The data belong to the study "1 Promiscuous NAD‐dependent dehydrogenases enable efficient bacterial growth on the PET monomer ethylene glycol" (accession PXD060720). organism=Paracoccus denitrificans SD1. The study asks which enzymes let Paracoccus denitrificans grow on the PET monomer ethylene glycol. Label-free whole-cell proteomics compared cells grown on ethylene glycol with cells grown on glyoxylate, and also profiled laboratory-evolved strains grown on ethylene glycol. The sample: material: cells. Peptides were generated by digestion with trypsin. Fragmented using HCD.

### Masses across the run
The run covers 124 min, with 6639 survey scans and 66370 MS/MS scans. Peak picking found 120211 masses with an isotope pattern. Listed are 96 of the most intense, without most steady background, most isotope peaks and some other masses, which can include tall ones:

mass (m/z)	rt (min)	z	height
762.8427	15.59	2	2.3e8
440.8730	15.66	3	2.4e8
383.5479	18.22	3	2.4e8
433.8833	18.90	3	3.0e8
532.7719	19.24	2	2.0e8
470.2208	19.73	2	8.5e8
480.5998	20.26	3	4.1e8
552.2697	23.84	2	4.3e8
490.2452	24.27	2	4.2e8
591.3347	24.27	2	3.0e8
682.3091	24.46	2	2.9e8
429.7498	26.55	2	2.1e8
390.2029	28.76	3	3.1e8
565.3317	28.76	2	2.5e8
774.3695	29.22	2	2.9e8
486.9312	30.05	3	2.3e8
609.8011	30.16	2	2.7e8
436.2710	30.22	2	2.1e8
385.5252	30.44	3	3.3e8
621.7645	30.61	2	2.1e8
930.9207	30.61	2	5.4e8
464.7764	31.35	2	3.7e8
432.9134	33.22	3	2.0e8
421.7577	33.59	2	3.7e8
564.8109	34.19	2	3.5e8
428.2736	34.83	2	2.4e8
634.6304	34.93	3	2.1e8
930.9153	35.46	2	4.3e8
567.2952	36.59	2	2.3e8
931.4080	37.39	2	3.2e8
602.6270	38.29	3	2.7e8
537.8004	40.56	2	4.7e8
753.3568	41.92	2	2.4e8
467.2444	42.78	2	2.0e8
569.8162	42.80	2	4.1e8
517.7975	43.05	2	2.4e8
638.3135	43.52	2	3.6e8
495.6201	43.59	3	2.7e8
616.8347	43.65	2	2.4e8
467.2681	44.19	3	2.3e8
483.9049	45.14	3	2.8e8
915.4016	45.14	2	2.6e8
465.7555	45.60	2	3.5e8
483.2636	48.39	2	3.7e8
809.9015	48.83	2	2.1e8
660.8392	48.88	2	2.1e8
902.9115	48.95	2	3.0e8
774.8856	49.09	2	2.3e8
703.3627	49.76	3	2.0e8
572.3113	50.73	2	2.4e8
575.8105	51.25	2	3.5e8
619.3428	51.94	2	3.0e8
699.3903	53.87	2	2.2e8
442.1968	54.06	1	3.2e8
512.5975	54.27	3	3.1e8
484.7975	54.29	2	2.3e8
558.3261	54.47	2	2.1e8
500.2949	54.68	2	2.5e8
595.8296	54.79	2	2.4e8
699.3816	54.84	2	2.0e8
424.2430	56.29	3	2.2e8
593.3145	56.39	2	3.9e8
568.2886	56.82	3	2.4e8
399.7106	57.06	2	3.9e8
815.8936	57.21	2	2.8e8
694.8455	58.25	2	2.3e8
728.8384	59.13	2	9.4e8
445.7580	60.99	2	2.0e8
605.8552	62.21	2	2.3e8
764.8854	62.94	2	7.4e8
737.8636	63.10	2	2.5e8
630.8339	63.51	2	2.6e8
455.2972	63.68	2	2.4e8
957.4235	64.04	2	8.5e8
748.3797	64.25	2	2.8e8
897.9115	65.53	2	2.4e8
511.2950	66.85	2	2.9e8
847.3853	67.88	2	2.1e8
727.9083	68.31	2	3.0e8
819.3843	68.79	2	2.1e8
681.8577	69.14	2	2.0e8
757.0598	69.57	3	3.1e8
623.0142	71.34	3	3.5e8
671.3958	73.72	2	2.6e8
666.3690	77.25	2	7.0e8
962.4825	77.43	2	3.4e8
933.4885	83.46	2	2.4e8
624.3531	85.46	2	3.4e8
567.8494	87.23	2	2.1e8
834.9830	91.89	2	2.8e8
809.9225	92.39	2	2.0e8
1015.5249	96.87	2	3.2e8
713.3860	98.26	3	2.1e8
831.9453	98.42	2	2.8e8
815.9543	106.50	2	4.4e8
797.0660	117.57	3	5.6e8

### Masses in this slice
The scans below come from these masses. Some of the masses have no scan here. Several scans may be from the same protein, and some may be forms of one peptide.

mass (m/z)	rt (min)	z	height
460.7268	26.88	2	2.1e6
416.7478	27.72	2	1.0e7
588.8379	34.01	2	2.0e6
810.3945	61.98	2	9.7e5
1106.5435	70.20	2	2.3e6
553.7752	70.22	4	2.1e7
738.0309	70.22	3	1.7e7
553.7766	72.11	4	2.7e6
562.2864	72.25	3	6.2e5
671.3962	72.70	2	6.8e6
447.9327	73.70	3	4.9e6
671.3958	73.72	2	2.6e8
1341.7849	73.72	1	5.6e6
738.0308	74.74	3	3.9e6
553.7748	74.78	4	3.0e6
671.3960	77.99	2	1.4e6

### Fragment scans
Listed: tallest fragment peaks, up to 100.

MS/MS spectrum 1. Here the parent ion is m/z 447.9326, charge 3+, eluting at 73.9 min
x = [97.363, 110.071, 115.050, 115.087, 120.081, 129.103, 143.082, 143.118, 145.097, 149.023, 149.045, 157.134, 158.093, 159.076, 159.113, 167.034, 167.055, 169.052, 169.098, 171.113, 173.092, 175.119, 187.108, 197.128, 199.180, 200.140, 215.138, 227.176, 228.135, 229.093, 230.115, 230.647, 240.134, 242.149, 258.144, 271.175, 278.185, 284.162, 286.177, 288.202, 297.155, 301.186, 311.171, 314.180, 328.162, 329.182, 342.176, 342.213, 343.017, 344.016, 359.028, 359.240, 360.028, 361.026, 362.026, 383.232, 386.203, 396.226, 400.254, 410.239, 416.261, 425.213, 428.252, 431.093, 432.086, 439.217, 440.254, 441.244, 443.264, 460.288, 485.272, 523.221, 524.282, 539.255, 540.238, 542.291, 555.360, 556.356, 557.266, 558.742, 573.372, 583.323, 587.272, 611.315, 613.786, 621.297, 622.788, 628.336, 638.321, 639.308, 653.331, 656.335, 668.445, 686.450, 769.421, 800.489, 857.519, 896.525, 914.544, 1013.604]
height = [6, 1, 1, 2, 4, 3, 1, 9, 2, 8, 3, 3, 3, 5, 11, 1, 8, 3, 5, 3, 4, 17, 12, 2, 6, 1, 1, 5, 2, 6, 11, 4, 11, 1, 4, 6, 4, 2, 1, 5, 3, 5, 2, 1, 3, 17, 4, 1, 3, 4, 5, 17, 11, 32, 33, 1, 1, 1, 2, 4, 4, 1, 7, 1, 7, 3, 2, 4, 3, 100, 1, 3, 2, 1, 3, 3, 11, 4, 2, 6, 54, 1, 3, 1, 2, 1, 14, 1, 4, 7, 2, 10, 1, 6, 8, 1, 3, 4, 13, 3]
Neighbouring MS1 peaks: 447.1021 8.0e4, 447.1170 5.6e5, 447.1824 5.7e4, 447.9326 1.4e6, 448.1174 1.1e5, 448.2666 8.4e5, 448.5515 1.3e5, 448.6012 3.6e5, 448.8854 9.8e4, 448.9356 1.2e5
Likeliest peptide: VSAAVGGNLLTALR
Confidence: 99%
Source protein: Iminosuccinate reductase (bhcD, A1B8Z0)
Peak labels:
115.050  internal GG
115.087  internal AA-CO
143.082  internal AA
143.118  internal AV-CO
145.097  internal TA-CO
158.093  y1-NH3+
159.076  internal SA
159.113  a2+
169.098  b2-H2O+
171.113  internal AV
173.092  internal TA
175.119  y1+
187.108  b2+
197.128  internal LT-H2O
199.180  internal LL-CO
200.140  internal NL-CO
215.138  internal LT
227.176  internal LL
228.135  internal NL
229.093  internal GGN
230.115  internal SAA
230.647  y4++
240.134  b3-H2O+
242.149  internal AAV
258.144  b3+
271.175  y2-NH3+
278.185  y5-H2O++
286.177  internal LTA
288.202  y2+
301.186  a4+
311.171  b4-H2O+
328.162  internal VGGN
329.182  b4+
342.176  internal GGNL
342.213  y3-NH3+
359.240  y3+
400.254  a5+
410.239  b5-H2O+
428.252  b5+
443.264  y4-NH3+
460.288  y4+
485.272  b6+
524.282  b7-H2O+
542.291  b7+
555.360  y5-H2O+
573.372  y5+
638.321  b8-H2O+
639.308  b8-NH3+
656.335  b8+
668.445  y6-H2O+
686.450  y6+
769.421  b9+
857.519  y8+
896.525  y9-H2O+
914.544  y9+
1013.604  y10+

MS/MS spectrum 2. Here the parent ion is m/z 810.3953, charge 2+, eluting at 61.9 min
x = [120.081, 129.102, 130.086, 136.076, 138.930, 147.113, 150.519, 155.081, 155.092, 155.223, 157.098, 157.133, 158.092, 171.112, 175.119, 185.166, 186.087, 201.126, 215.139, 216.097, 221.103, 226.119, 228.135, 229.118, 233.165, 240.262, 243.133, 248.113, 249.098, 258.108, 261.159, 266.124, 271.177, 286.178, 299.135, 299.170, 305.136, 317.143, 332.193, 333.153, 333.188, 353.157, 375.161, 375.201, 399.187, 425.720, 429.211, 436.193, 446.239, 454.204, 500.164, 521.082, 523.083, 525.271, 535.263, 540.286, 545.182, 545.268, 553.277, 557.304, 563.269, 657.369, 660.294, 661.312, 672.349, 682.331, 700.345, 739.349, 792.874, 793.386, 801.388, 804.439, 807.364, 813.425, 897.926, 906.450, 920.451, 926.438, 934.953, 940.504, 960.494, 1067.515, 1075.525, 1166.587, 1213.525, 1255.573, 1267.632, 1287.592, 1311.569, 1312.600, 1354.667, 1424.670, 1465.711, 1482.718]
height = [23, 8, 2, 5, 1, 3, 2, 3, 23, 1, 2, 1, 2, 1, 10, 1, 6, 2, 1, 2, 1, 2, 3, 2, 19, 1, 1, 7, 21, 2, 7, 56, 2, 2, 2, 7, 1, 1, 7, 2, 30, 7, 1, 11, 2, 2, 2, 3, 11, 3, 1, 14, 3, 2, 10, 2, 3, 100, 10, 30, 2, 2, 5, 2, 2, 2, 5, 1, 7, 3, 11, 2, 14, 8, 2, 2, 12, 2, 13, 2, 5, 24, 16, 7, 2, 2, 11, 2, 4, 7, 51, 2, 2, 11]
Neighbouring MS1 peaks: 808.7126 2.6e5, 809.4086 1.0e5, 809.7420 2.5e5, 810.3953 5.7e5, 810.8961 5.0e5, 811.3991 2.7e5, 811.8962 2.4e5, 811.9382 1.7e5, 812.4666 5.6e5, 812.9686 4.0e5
Likeliest peptide: HQSTVFLFDPDTGR
Confidence: 99%
Source protein: Iminosuccinate reductase (bhcD, A1B8Z0)
Peak labels:
120.081  imm. F
158.092  y1-NH3+
175.119  y1+
216.097  internal QS
233.165  internal FL-CO
248.113  b2-H2O+
249.098  b2-NH3+
261.159  internal FL
266.124  b2+
299.135  internal QST-H2O
317.143  internal QST
333.188  y3+
353.157  b3+
436.193  b4-H2O+
454.204  b4+
535.263  b5-H2O+
545.268  y5+
553.277  b5+
660.294  y6+
672.349  a6+
682.331  b6-H2O+
700.345  b6+
801.388  parent-H2O++
807.364  y7+
813.425  b7+
920.451  y8+
960.494  b8+
1067.515  y9+
1075.525  b9+
1166.587  y10+
1267.632  y11+
1287.592  b11+
1354.667  y12+
1482.718  y13+

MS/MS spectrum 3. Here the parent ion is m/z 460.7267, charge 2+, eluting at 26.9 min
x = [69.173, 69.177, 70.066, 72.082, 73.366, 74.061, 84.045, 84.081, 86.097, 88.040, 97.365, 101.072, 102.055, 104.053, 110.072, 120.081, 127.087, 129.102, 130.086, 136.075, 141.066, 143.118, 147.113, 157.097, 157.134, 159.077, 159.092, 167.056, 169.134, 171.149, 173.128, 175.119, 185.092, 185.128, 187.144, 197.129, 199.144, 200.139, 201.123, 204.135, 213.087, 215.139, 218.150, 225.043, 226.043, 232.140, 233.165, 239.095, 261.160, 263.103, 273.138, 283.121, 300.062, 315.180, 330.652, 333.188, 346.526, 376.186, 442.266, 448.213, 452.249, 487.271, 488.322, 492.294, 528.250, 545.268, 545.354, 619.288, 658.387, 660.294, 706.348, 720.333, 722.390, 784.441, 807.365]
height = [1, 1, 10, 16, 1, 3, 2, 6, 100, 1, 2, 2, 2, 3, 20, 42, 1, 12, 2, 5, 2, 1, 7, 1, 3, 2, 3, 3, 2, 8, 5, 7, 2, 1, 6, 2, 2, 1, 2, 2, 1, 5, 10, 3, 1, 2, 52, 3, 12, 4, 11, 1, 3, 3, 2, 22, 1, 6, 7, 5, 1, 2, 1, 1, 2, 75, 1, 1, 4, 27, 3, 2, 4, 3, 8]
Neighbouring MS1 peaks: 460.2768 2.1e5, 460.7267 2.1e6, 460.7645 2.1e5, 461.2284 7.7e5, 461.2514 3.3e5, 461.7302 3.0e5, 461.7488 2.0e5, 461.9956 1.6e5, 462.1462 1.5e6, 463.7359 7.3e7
Relative to scan 2, this peptide measures about 699.34 Da lighter. Shared peaks include that scan's y1+, y3+, y5+, y6+ and y7+. Shifted by that mass: that scan's b8+ to 261.160 (b2+ here), b9+ to 376.186 (b3+ here).
Likeliest peptide: LFDPDTGR
Confidence: 99%
Source protein: Iminosuccinate reductase (bhcD, A1B8Z0)
Peak labels:
70.066  imm. P
74.061  imm. T
86.097  imm. L/I
88.040  imm. D
120.081  imm. F
141.066  internal TG-H2O
159.077  internal TG
175.119  y1+
185.092  internal DP-CO
213.087  internal DP
232.140  y2+
233.165  a2+
261.160  b2+
263.103  internal FD
273.138  y5++
315.180  y3-H2O+
330.652  y6++
333.188  y3+
376.186  b3+
448.213  y4+
545.268  y5+
660.294  y6+
807.365  y7+

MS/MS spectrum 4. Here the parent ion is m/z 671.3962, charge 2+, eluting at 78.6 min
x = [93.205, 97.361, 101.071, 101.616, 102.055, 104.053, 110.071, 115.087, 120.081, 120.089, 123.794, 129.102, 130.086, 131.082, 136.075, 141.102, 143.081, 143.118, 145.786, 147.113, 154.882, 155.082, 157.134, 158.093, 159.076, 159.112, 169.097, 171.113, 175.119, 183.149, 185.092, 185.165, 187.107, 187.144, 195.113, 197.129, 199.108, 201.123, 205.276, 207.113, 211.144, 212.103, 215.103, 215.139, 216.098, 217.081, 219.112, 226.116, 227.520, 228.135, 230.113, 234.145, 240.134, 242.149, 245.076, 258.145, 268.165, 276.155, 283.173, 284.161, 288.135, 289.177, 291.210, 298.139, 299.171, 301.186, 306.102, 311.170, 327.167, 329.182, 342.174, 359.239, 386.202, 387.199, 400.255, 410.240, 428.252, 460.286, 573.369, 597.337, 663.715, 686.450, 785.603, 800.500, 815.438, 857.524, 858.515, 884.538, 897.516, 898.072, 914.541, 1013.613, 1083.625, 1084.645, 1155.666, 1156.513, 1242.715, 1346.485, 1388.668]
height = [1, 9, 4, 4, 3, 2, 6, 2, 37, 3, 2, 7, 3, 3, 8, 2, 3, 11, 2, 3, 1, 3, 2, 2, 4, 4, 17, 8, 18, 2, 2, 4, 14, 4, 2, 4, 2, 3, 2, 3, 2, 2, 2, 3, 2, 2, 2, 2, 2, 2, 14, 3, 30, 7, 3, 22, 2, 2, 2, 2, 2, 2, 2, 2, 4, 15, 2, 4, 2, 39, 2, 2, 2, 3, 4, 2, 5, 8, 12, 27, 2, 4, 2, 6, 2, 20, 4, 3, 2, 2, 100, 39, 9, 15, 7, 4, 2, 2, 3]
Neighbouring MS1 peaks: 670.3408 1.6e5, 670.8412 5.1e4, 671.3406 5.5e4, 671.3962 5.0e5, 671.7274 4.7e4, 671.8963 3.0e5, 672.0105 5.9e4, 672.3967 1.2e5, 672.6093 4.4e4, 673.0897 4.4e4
Same neutral mass as scan 1, at another charge, but 5 min later. Recurring here: scan 1's y1+, y3+, y4+, y5+, y6+, y8+, y9+ and y10+.
Likeliest peptide: VSAAVGGNLLTALR
Confidence: 99%
Source protein: Iminosuccinate reductase (bhcD, A1B8Z0)
Peak labels:
115.087  internal AA-CO
131.082  internal SA-CO
143.081  internal AA
143.118  internal AV-CO
158.093  y1-NH3+
159.076  internal SA
159.112  a2+
169.097  b2-H2O+
171.113  internal AV
175.119  y1+
187.107  b2+
187.144  internal LT-CO
197.129  internal LT-H2O
212.103  internal SAA-H2O
215.139  internal LT
228.135  internal NL
230.113  internal SAA
240.134  b3-H2O+
242.149  internal AAV
258.145  b3+
299.171  internal AAVG
301.186  a4+
311.170  b4-H2O+
329.182  b4+
359.239  y3+
400.255  a5+
410.240  b5-H2O+
428.252  b5+
460.286  y4+
573.369  y5+
686.450  y6+
800.500  y7+
857.524  y8+
897.516  y9-NH3+
914.541  y9+
1013.613  y10+
1084.645  y11+
1155.666  y12+
1242.715  y13+

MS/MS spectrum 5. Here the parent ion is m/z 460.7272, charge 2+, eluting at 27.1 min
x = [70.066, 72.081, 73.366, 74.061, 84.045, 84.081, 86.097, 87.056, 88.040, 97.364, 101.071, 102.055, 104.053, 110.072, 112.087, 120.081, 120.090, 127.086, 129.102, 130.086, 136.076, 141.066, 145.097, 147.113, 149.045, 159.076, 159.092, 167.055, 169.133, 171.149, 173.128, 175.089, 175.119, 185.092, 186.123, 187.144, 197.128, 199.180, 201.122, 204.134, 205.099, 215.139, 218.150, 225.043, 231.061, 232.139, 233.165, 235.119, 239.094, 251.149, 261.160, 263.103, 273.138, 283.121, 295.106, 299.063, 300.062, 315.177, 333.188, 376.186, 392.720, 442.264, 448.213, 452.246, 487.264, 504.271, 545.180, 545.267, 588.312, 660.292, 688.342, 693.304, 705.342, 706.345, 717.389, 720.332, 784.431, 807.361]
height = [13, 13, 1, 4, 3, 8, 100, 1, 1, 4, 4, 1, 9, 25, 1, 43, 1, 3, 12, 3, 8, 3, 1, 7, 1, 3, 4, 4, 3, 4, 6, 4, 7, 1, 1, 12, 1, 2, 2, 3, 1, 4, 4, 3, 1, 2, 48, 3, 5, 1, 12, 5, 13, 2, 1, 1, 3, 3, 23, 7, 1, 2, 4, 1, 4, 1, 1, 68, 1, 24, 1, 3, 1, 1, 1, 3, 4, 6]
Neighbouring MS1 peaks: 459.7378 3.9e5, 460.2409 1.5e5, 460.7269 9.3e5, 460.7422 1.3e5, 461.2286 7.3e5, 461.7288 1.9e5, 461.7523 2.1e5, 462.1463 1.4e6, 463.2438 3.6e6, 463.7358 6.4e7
The same precursor as scan 3 and at about the same time. Recurring here: scan 3's y1+, y2+, y3+, y4+, y5+, y5++, y6+ and y7+.
Likeliest peptide: LFDPDTGR
Confidence: 99%
Source protein: Iminosuccinate reductase (bhcD, A1B8Z0)
Peak labels:
70.066  imm. P
74.061  imm. T
86.097  imm. L/I
88.040  imm. D
112.087  imm. R-NH3
120.081  imm. F
141.066  internal TG-H2O
159.076  internal TG
175.119  y1+
232.139  y2+
233.165  a2+
261.160  b2+
263.103  internal FD
273.138  y5++
315.177  y3-H2O+
333.188  y3+
376.186  b3+
448.213  y4+
545.267  y5+
660.292  y6+
807.361  y7+

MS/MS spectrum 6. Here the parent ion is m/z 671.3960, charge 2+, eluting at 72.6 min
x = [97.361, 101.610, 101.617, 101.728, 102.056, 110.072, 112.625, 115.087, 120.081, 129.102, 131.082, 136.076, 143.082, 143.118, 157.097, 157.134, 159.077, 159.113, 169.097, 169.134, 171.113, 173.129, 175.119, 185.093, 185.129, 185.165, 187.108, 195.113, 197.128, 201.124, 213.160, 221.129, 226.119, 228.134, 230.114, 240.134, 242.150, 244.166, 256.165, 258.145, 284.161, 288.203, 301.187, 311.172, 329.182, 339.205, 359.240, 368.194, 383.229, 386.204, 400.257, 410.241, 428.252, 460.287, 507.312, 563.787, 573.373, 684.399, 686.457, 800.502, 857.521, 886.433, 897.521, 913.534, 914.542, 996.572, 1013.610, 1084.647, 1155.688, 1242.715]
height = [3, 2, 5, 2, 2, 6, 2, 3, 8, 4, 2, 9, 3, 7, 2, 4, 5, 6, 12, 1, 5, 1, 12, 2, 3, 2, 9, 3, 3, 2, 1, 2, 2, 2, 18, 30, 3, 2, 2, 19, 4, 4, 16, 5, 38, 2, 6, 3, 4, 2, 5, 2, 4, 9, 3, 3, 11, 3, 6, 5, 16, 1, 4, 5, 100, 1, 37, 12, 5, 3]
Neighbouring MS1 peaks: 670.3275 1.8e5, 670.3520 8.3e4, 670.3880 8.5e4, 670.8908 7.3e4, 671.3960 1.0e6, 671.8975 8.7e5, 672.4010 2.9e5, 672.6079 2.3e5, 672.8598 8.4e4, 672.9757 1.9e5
Same precursor as scan 4, but 6 min earlier. Recurring here: that scan's y6+, y7+, y8+, y9+, y10+, y11+, y12+ and y13+.
Likeliest peptide: VSAAVGGNLLTALR
Confidence: 99%
Source protein: Iminosuccinate reductase (bhcD, A1B8Z0)
Peak labels:
115.087  internal AA-CO
129.102  internal VG-CO
131.082  internal SA-CO
143.082  internal AA
143.118  internal AV-CO
157.097  internal VG
157.134  internal AL-CO
159.077  internal SA
159.113  a2+
169.097  b2-H2O+
171.113  internal AV
175.119  y1+
185.129  internal AL
187.108  b2+
228.134  internal NL
230.114  internal SAA
240.134  b3-H2O+
242.150  internal AAV
258.145  b3+
288.203  y2+
301.187  a4+
311.172  b4-H2O+
329.182  b4+
359.240  y3+
400.257  a5+
410.241  b5-H2O+
428.252  b5+
460.287  y4+
507.312  y10++
573.373  y5+
686.457  y6+
800.502  y7+
857.521  y8+
897.521  y9-NH3+
914.542  y9+
1013.610  y10+
1084.647  y11+
1155.688  y12+
1242.715  y13+

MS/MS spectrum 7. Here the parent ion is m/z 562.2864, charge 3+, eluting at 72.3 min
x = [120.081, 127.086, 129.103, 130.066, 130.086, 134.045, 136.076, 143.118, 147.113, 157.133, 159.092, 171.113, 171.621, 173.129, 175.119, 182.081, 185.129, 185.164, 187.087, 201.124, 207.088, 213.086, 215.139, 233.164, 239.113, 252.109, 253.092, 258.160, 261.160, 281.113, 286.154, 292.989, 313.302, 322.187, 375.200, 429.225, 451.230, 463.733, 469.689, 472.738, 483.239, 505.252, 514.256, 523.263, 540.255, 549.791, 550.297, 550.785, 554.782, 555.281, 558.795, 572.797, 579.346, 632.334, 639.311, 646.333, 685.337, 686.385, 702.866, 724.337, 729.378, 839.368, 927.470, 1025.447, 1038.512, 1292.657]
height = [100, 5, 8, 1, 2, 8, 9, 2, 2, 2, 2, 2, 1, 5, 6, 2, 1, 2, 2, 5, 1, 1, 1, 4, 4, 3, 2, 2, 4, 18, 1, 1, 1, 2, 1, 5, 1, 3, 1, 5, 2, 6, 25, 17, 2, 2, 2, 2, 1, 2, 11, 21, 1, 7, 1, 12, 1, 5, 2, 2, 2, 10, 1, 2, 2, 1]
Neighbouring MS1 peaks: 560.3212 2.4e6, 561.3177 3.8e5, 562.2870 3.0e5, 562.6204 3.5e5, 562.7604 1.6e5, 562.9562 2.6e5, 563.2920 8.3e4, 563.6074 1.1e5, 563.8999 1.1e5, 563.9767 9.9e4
Likeliest peptide: HNLINHQSTVFLFD
Confidence: 99%
Source protein: Iminosuccinate reductase (bhcD, A1B8Z0)
Peak labels:
120.081  imm. F
134.045  y1+
173.129  internal TV-CO
201.124  internal TV
233.164  internal FL-CO
252.109  b2+
261.160  internal FL
281.113  y2+
429.225  b7++
463.733  b8-H2O++
472.738  b8++
514.256  b9-H2O++
523.263  b9++
572.797  b10++
646.333  b11++
702.866  b12++
729.378  b6+

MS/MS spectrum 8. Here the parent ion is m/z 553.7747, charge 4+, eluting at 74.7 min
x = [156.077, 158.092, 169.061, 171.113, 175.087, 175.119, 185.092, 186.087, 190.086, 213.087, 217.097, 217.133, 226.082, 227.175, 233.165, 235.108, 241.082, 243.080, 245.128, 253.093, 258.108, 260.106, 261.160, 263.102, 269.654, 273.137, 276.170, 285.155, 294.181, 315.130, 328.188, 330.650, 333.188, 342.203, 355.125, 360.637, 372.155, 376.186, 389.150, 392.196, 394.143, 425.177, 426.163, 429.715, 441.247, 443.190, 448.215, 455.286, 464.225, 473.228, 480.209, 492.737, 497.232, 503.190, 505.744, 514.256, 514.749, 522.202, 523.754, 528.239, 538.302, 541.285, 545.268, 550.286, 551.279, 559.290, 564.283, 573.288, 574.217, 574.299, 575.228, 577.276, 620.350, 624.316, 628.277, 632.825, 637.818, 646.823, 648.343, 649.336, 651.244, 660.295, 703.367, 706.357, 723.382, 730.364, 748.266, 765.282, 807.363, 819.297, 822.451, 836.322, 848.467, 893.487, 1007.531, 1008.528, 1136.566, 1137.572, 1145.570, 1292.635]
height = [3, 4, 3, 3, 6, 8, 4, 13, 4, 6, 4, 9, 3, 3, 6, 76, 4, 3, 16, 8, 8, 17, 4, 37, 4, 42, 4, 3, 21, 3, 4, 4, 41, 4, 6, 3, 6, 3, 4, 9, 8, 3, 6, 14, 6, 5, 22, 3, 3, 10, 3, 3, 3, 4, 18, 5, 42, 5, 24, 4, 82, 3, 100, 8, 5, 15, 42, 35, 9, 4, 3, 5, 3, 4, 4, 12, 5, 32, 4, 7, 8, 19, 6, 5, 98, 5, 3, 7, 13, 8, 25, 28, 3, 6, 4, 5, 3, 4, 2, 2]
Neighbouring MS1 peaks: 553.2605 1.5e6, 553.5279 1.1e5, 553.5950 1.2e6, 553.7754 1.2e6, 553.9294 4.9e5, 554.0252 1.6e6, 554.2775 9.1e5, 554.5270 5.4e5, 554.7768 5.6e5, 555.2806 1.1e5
Compared with scan 2, the neutral mass is about 592.29 Da heavier. Shared peaks include that scan's y1+, y3+, y5+, y6+ and y7+. Moved by the same mass: that scan's b5+ to 1145.570 (b10+ here), b6+ to 1292.635 (b11+ here).
Likeliest peptide: HN(+0.98)LINHQSTVFLFDPDTGR
Confidence: 95%
Source protein: Iminosuccinate reductase (bhcD, A1B8Z0)
Peak labels:
158.092  y1-NH3+
175.119  y1+
253.093  b2+
273.137  y5++
330.650  y6++
333.188  y3+
342.203  internal N(+0.98)LI
376.186  internal LFD
429.715  b7++
448.215  y4+
464.225  b8-H2O++
473.228  b8++
514.749  b9-H2O++
523.754  b9++
528.239  y5-NH3+
545.268  y5+
564.283  b10-H2O++
573.288  b10++
637.818  b11-H2O++
646.823  b11++
660.295  y6+
703.367  b12++
730.364  b6+
807.363  y7+
1145.570  b10+
1292.635  b11+

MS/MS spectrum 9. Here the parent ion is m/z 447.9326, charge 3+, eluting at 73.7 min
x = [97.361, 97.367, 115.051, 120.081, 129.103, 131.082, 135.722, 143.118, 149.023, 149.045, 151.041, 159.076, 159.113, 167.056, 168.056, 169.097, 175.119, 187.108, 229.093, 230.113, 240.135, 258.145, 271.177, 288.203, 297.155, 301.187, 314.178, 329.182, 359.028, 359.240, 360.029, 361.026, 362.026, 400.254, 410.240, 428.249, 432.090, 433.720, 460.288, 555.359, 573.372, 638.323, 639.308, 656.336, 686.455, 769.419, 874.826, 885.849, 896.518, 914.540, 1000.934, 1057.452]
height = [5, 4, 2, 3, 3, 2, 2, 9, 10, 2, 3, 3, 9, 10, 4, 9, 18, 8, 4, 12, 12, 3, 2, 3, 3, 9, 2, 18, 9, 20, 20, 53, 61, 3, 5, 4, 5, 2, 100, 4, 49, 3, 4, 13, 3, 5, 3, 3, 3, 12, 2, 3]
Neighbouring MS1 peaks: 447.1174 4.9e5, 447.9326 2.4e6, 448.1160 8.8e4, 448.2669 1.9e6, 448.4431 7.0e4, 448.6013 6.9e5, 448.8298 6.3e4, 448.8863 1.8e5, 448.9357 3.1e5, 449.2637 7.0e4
The same precursor as scan 1 and at about the same time. The peaks in common include that scan's b9+, y1+, y2+, y3+, y4+, y5+, y6+ and y9+.
Likeliest peptide: VSAAVGGNLLTALR
Confidence: 99%
Source protein: Iminosuccinate reductase (bhcD, A1B8Z0)
Peak labels:
115.051  internal GG
131.082  internal SA-CO
159.076  internal SA
159.113  a2+
169.097  b2-H2O+
175.119  y1+
187.108  b2+
229.093  internal GGN
230.113  internal SAA
240.135  b3-H2O+
258.145  b3+
271.177  y2-NH3+
288.203  y2+
301.187  a4+
329.182  b4+
359.240  y3+
400.254  a5+
410.240  b5-H2O+
428.249  b5+
460.288  y4+
555.359  y5-H2O+
573.372  y5+
638.323  b8-H2O+
639.308  b8-NH3+
656.336  b8+
686.455  y6+
769.419  b9+
914.540  y9+

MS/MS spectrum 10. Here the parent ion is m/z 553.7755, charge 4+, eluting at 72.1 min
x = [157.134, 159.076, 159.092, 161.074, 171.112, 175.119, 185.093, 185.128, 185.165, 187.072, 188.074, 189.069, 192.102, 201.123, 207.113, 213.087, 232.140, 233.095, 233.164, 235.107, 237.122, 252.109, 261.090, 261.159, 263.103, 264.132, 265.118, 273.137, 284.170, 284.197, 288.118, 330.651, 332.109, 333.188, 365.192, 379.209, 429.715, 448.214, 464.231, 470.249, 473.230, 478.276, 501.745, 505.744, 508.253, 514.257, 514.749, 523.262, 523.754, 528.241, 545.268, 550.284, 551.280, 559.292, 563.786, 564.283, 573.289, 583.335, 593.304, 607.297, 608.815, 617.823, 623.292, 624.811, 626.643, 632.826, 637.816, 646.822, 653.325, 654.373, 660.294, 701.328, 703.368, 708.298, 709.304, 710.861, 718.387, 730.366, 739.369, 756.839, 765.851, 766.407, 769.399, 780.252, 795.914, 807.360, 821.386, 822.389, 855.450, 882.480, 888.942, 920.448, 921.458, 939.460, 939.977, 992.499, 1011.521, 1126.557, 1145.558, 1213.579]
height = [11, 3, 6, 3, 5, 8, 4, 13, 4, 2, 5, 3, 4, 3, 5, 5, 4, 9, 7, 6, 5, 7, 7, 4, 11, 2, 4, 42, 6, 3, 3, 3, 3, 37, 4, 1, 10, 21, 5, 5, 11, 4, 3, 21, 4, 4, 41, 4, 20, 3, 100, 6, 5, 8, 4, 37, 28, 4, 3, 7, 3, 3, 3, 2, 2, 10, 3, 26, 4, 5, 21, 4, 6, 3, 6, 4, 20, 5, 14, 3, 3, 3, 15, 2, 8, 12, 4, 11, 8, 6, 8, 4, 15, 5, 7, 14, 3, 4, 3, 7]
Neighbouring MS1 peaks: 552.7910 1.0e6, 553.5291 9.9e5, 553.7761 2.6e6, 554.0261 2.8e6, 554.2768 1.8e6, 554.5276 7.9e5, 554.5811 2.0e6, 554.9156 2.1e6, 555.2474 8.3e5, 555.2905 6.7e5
Same precursor as scan 8, but 3 min earlier. A modification may sit on another residue here, which would move the fragments between the two sites. Shared peaks include scan 8's y1+, y3+, y4+, y5+, y5++, y6+, y6++ and y7+.
Likeliest peptide: HNLIN(+0.98)HQSTVFLFDPDTGR
Confidence: 98%
Source protein: Iminosuccinate reductase (bhcD, A1B8Z0)
Peak labels:
159.076  internal TG
175.119  y1+
185.093  internal DP-CO
201.123  internal TV
213.087  internal DP
232.140  y2+
233.164  internal FL-CO
235.107  internal FD-CO
252.109  b2+
261.159  internal FL
263.103  internal FD
264.132  y5-H2O++
273.137  y5++
330.651  y6++
333.188  y3+
365.192  b3+
429.715  b7++
448.214  y4+
473.230  b8++
478.276  b4+
514.749  b9-H2O++
523.754  b9++
528.241  y5-NH3+
545.268  y5+
564.283  b10-H2O++
573.289  b10++
593.304  b5+
637.816  b11-H2O++
646.822  b11++
660.294  y6+
703.368  b12++
730.366  b6+
807.360  y7+
920.448  y8+

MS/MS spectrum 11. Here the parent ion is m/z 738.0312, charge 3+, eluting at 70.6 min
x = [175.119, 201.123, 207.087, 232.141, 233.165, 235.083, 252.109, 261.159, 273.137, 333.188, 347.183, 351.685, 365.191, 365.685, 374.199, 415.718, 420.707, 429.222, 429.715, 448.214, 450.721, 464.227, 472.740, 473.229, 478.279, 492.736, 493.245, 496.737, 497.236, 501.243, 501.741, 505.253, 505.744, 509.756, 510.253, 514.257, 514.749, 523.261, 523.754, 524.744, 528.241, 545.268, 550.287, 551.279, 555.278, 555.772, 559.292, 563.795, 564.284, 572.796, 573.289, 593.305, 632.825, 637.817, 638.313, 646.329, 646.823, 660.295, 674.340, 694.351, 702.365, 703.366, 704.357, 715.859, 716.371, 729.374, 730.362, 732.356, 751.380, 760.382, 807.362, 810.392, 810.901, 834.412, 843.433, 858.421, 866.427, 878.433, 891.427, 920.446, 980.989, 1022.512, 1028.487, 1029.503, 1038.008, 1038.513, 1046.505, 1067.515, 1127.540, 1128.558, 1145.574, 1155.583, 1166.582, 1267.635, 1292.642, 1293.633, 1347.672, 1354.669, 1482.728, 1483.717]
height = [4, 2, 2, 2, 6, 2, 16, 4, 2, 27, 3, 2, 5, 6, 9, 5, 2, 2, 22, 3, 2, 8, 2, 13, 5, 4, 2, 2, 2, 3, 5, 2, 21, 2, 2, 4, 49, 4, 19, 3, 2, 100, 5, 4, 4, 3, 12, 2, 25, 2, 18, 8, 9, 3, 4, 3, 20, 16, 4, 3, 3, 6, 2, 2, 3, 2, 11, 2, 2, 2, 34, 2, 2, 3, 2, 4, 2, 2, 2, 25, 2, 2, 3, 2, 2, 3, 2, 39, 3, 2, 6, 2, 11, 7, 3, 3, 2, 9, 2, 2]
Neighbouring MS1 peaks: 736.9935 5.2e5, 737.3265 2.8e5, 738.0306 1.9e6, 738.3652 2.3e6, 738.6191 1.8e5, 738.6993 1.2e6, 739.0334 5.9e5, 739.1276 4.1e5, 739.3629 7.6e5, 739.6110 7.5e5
Same neutral mass as scan 10, at another charge, but 2 min earlier. The peaks in common include scan 10's y2+, y3+, y4+, y5+, y5++, y6+, y7+ and y8+.
Likeliest peptide: HNLIN(+0.98)HQSTVFLFDPDTGR
Confidence: 99%
Source protein: Iminosuccinate reductase (bhcD, A1B8Z0)
Peak labels:
175.119  y1+
201.123  internal TV
232.141  y2+
233.165  internal FL-CO
235.083  b2-NH3+
252.109  b2+
261.159  internal FL
273.137  y5++
333.188  y3+
347.183  b3-H2O+
365.191  b3+
365.685  b6++
420.707  b7-H2O++
429.715  b7++
448.214  y4+
464.227  b8-H2O++
473.229  b8++
478.279  b4+
514.749  b9-H2O++
523.754  b9++
528.241  y5-NH3+
545.268  y5+
564.284  b10-H2O++
573.289  b10++
593.305  b5+
637.817  b11-H2O++
638.313  b11-NH3++
646.823  b11++
660.295  y6+
694.351  b12-H2O++
702.365  a6+
703.366  b12++
730.362  b6+
732.356  parent-NH3+++
807.362  y7+
810.392  y14++
834.412  b14++
858.421  b7+
920.446  y8+
980.989  y17++
1028.487  b9-H2O+
1029.503  y18-NH3++
1038.008  y18++
1038.513  y18++ isotope
1046.505  b9+
1067.515  y9+
1145.574  b10+
1166.582  y10+
1267.635  y11+
1292.642  b11+
1354.669  y12+
1482.728  y13+

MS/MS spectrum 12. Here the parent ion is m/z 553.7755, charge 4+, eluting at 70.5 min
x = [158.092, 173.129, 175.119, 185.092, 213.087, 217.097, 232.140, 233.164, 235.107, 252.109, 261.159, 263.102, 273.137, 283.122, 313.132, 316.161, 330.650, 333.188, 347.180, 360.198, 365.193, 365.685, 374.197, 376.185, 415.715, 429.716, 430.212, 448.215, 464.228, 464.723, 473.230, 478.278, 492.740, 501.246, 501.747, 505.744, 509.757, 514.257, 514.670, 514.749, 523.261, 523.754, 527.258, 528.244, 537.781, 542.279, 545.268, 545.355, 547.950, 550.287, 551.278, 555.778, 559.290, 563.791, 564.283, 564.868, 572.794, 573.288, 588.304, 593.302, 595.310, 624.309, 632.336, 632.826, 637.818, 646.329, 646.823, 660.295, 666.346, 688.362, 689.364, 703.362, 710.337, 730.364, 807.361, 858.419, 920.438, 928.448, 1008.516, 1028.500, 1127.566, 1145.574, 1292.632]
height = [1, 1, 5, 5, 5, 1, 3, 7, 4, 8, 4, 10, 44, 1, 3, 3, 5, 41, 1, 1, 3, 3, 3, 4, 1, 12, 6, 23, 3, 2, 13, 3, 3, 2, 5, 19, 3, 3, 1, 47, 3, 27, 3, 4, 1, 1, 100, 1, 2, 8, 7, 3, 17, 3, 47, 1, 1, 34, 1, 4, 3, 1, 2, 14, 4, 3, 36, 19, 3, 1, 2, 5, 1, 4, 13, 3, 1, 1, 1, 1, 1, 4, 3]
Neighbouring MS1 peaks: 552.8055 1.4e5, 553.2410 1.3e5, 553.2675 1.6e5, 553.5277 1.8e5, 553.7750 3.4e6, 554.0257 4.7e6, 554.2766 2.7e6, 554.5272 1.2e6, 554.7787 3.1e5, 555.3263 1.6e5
Same precursor as scan 10, but 2 min earlier. Shared peaks include scan 10's y2+, y3+, y4+, y5+, y5++, y6+, y6++ and y7+.
Likeliest peptide: HNLIN(+0.98)HQSTVFLFDPDTGR
Confidence: 99%
Source protein: Iminosuccinate reductase (bhcD, A1B8Z0)
Peak labels:
158.092  y1-NH3+
175.119  y1+
185.092  internal DP-CO
213.087  internal DP
232.140  y2+
233.164  internal FL-CO
235.107  internal FD-CO
252.109  b2+
261.159  internal FL
263.102  internal FD
273.137  y5++
316.161  y3-NH3+
330.650  y6++
333.188  y3+
347.180  b3-H2O+
365.193  b3+
365.685  b6++
376.185  internal LFD
429.716  b7++
448.215  y4+
464.228  b8-H2O++
473.230  b8++
478.278  b4+
514.749  b9-H2O++
523.754  b9++
527.258  y5-H2O+
528.244  y5-NH3+
545.268  y5+
564.283  b10-H2O++
573.288  b10++
593.302  b5+
637.818  b11-H2O++
646.823  b11++
660.295  y6+
703.362  b12++
730.364  b6+
807.361  y7+
858.419  b7+
1028.500  b9-H2O+
1127.566  b10-H2O+
1145.574  b10+
1292.632  b11+

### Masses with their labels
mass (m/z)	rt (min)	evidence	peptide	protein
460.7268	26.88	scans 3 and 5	LFDPDTGR	bhcD
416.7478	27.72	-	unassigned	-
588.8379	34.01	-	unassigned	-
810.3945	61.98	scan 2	HQSTVFLFDPDTGR	bhcD
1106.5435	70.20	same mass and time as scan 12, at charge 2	HNLIN(+0.98)HQSTVFLFDPDTGR	bhcD
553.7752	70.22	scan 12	HNLIN(+0.98)HQSTVFLFDPDTGR	bhcD
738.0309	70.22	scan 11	HNLIN(+0.98)HQSTVFLFDPDTGR	bhcD
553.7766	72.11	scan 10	HNLIN(+0.98)HQSTVFLFDPDTGR	bhcD
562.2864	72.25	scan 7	HNLINHQSTVFLFD	bhcD
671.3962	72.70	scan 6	VSAAVGGNLLTALR	bhcD
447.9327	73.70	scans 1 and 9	VSAAVGGNLLTALR	bhcD
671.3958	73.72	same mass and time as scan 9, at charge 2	VSAAVGGNLLTALR	bhcD
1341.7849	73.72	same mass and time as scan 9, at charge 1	VSAAVGGNLLTALR	bhcD
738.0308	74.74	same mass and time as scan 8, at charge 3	HN(+0.98)LINHQSTVFLFDPDTGR	bhcD
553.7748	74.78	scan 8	HN(+0.98)LINHQSTVFLFDPDTGR	bhcD
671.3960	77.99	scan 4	VSAAVGGNLLTALR	bhcD

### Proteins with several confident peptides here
- Scans 1, 2, 3, 4, 5, 6, 7, 8, 9, 10, 11 and 12: 5 peptides of Iminosuccinate reductase (bhcD, A1B8Z0). These scans cover residues 78-110 of its 320 residues.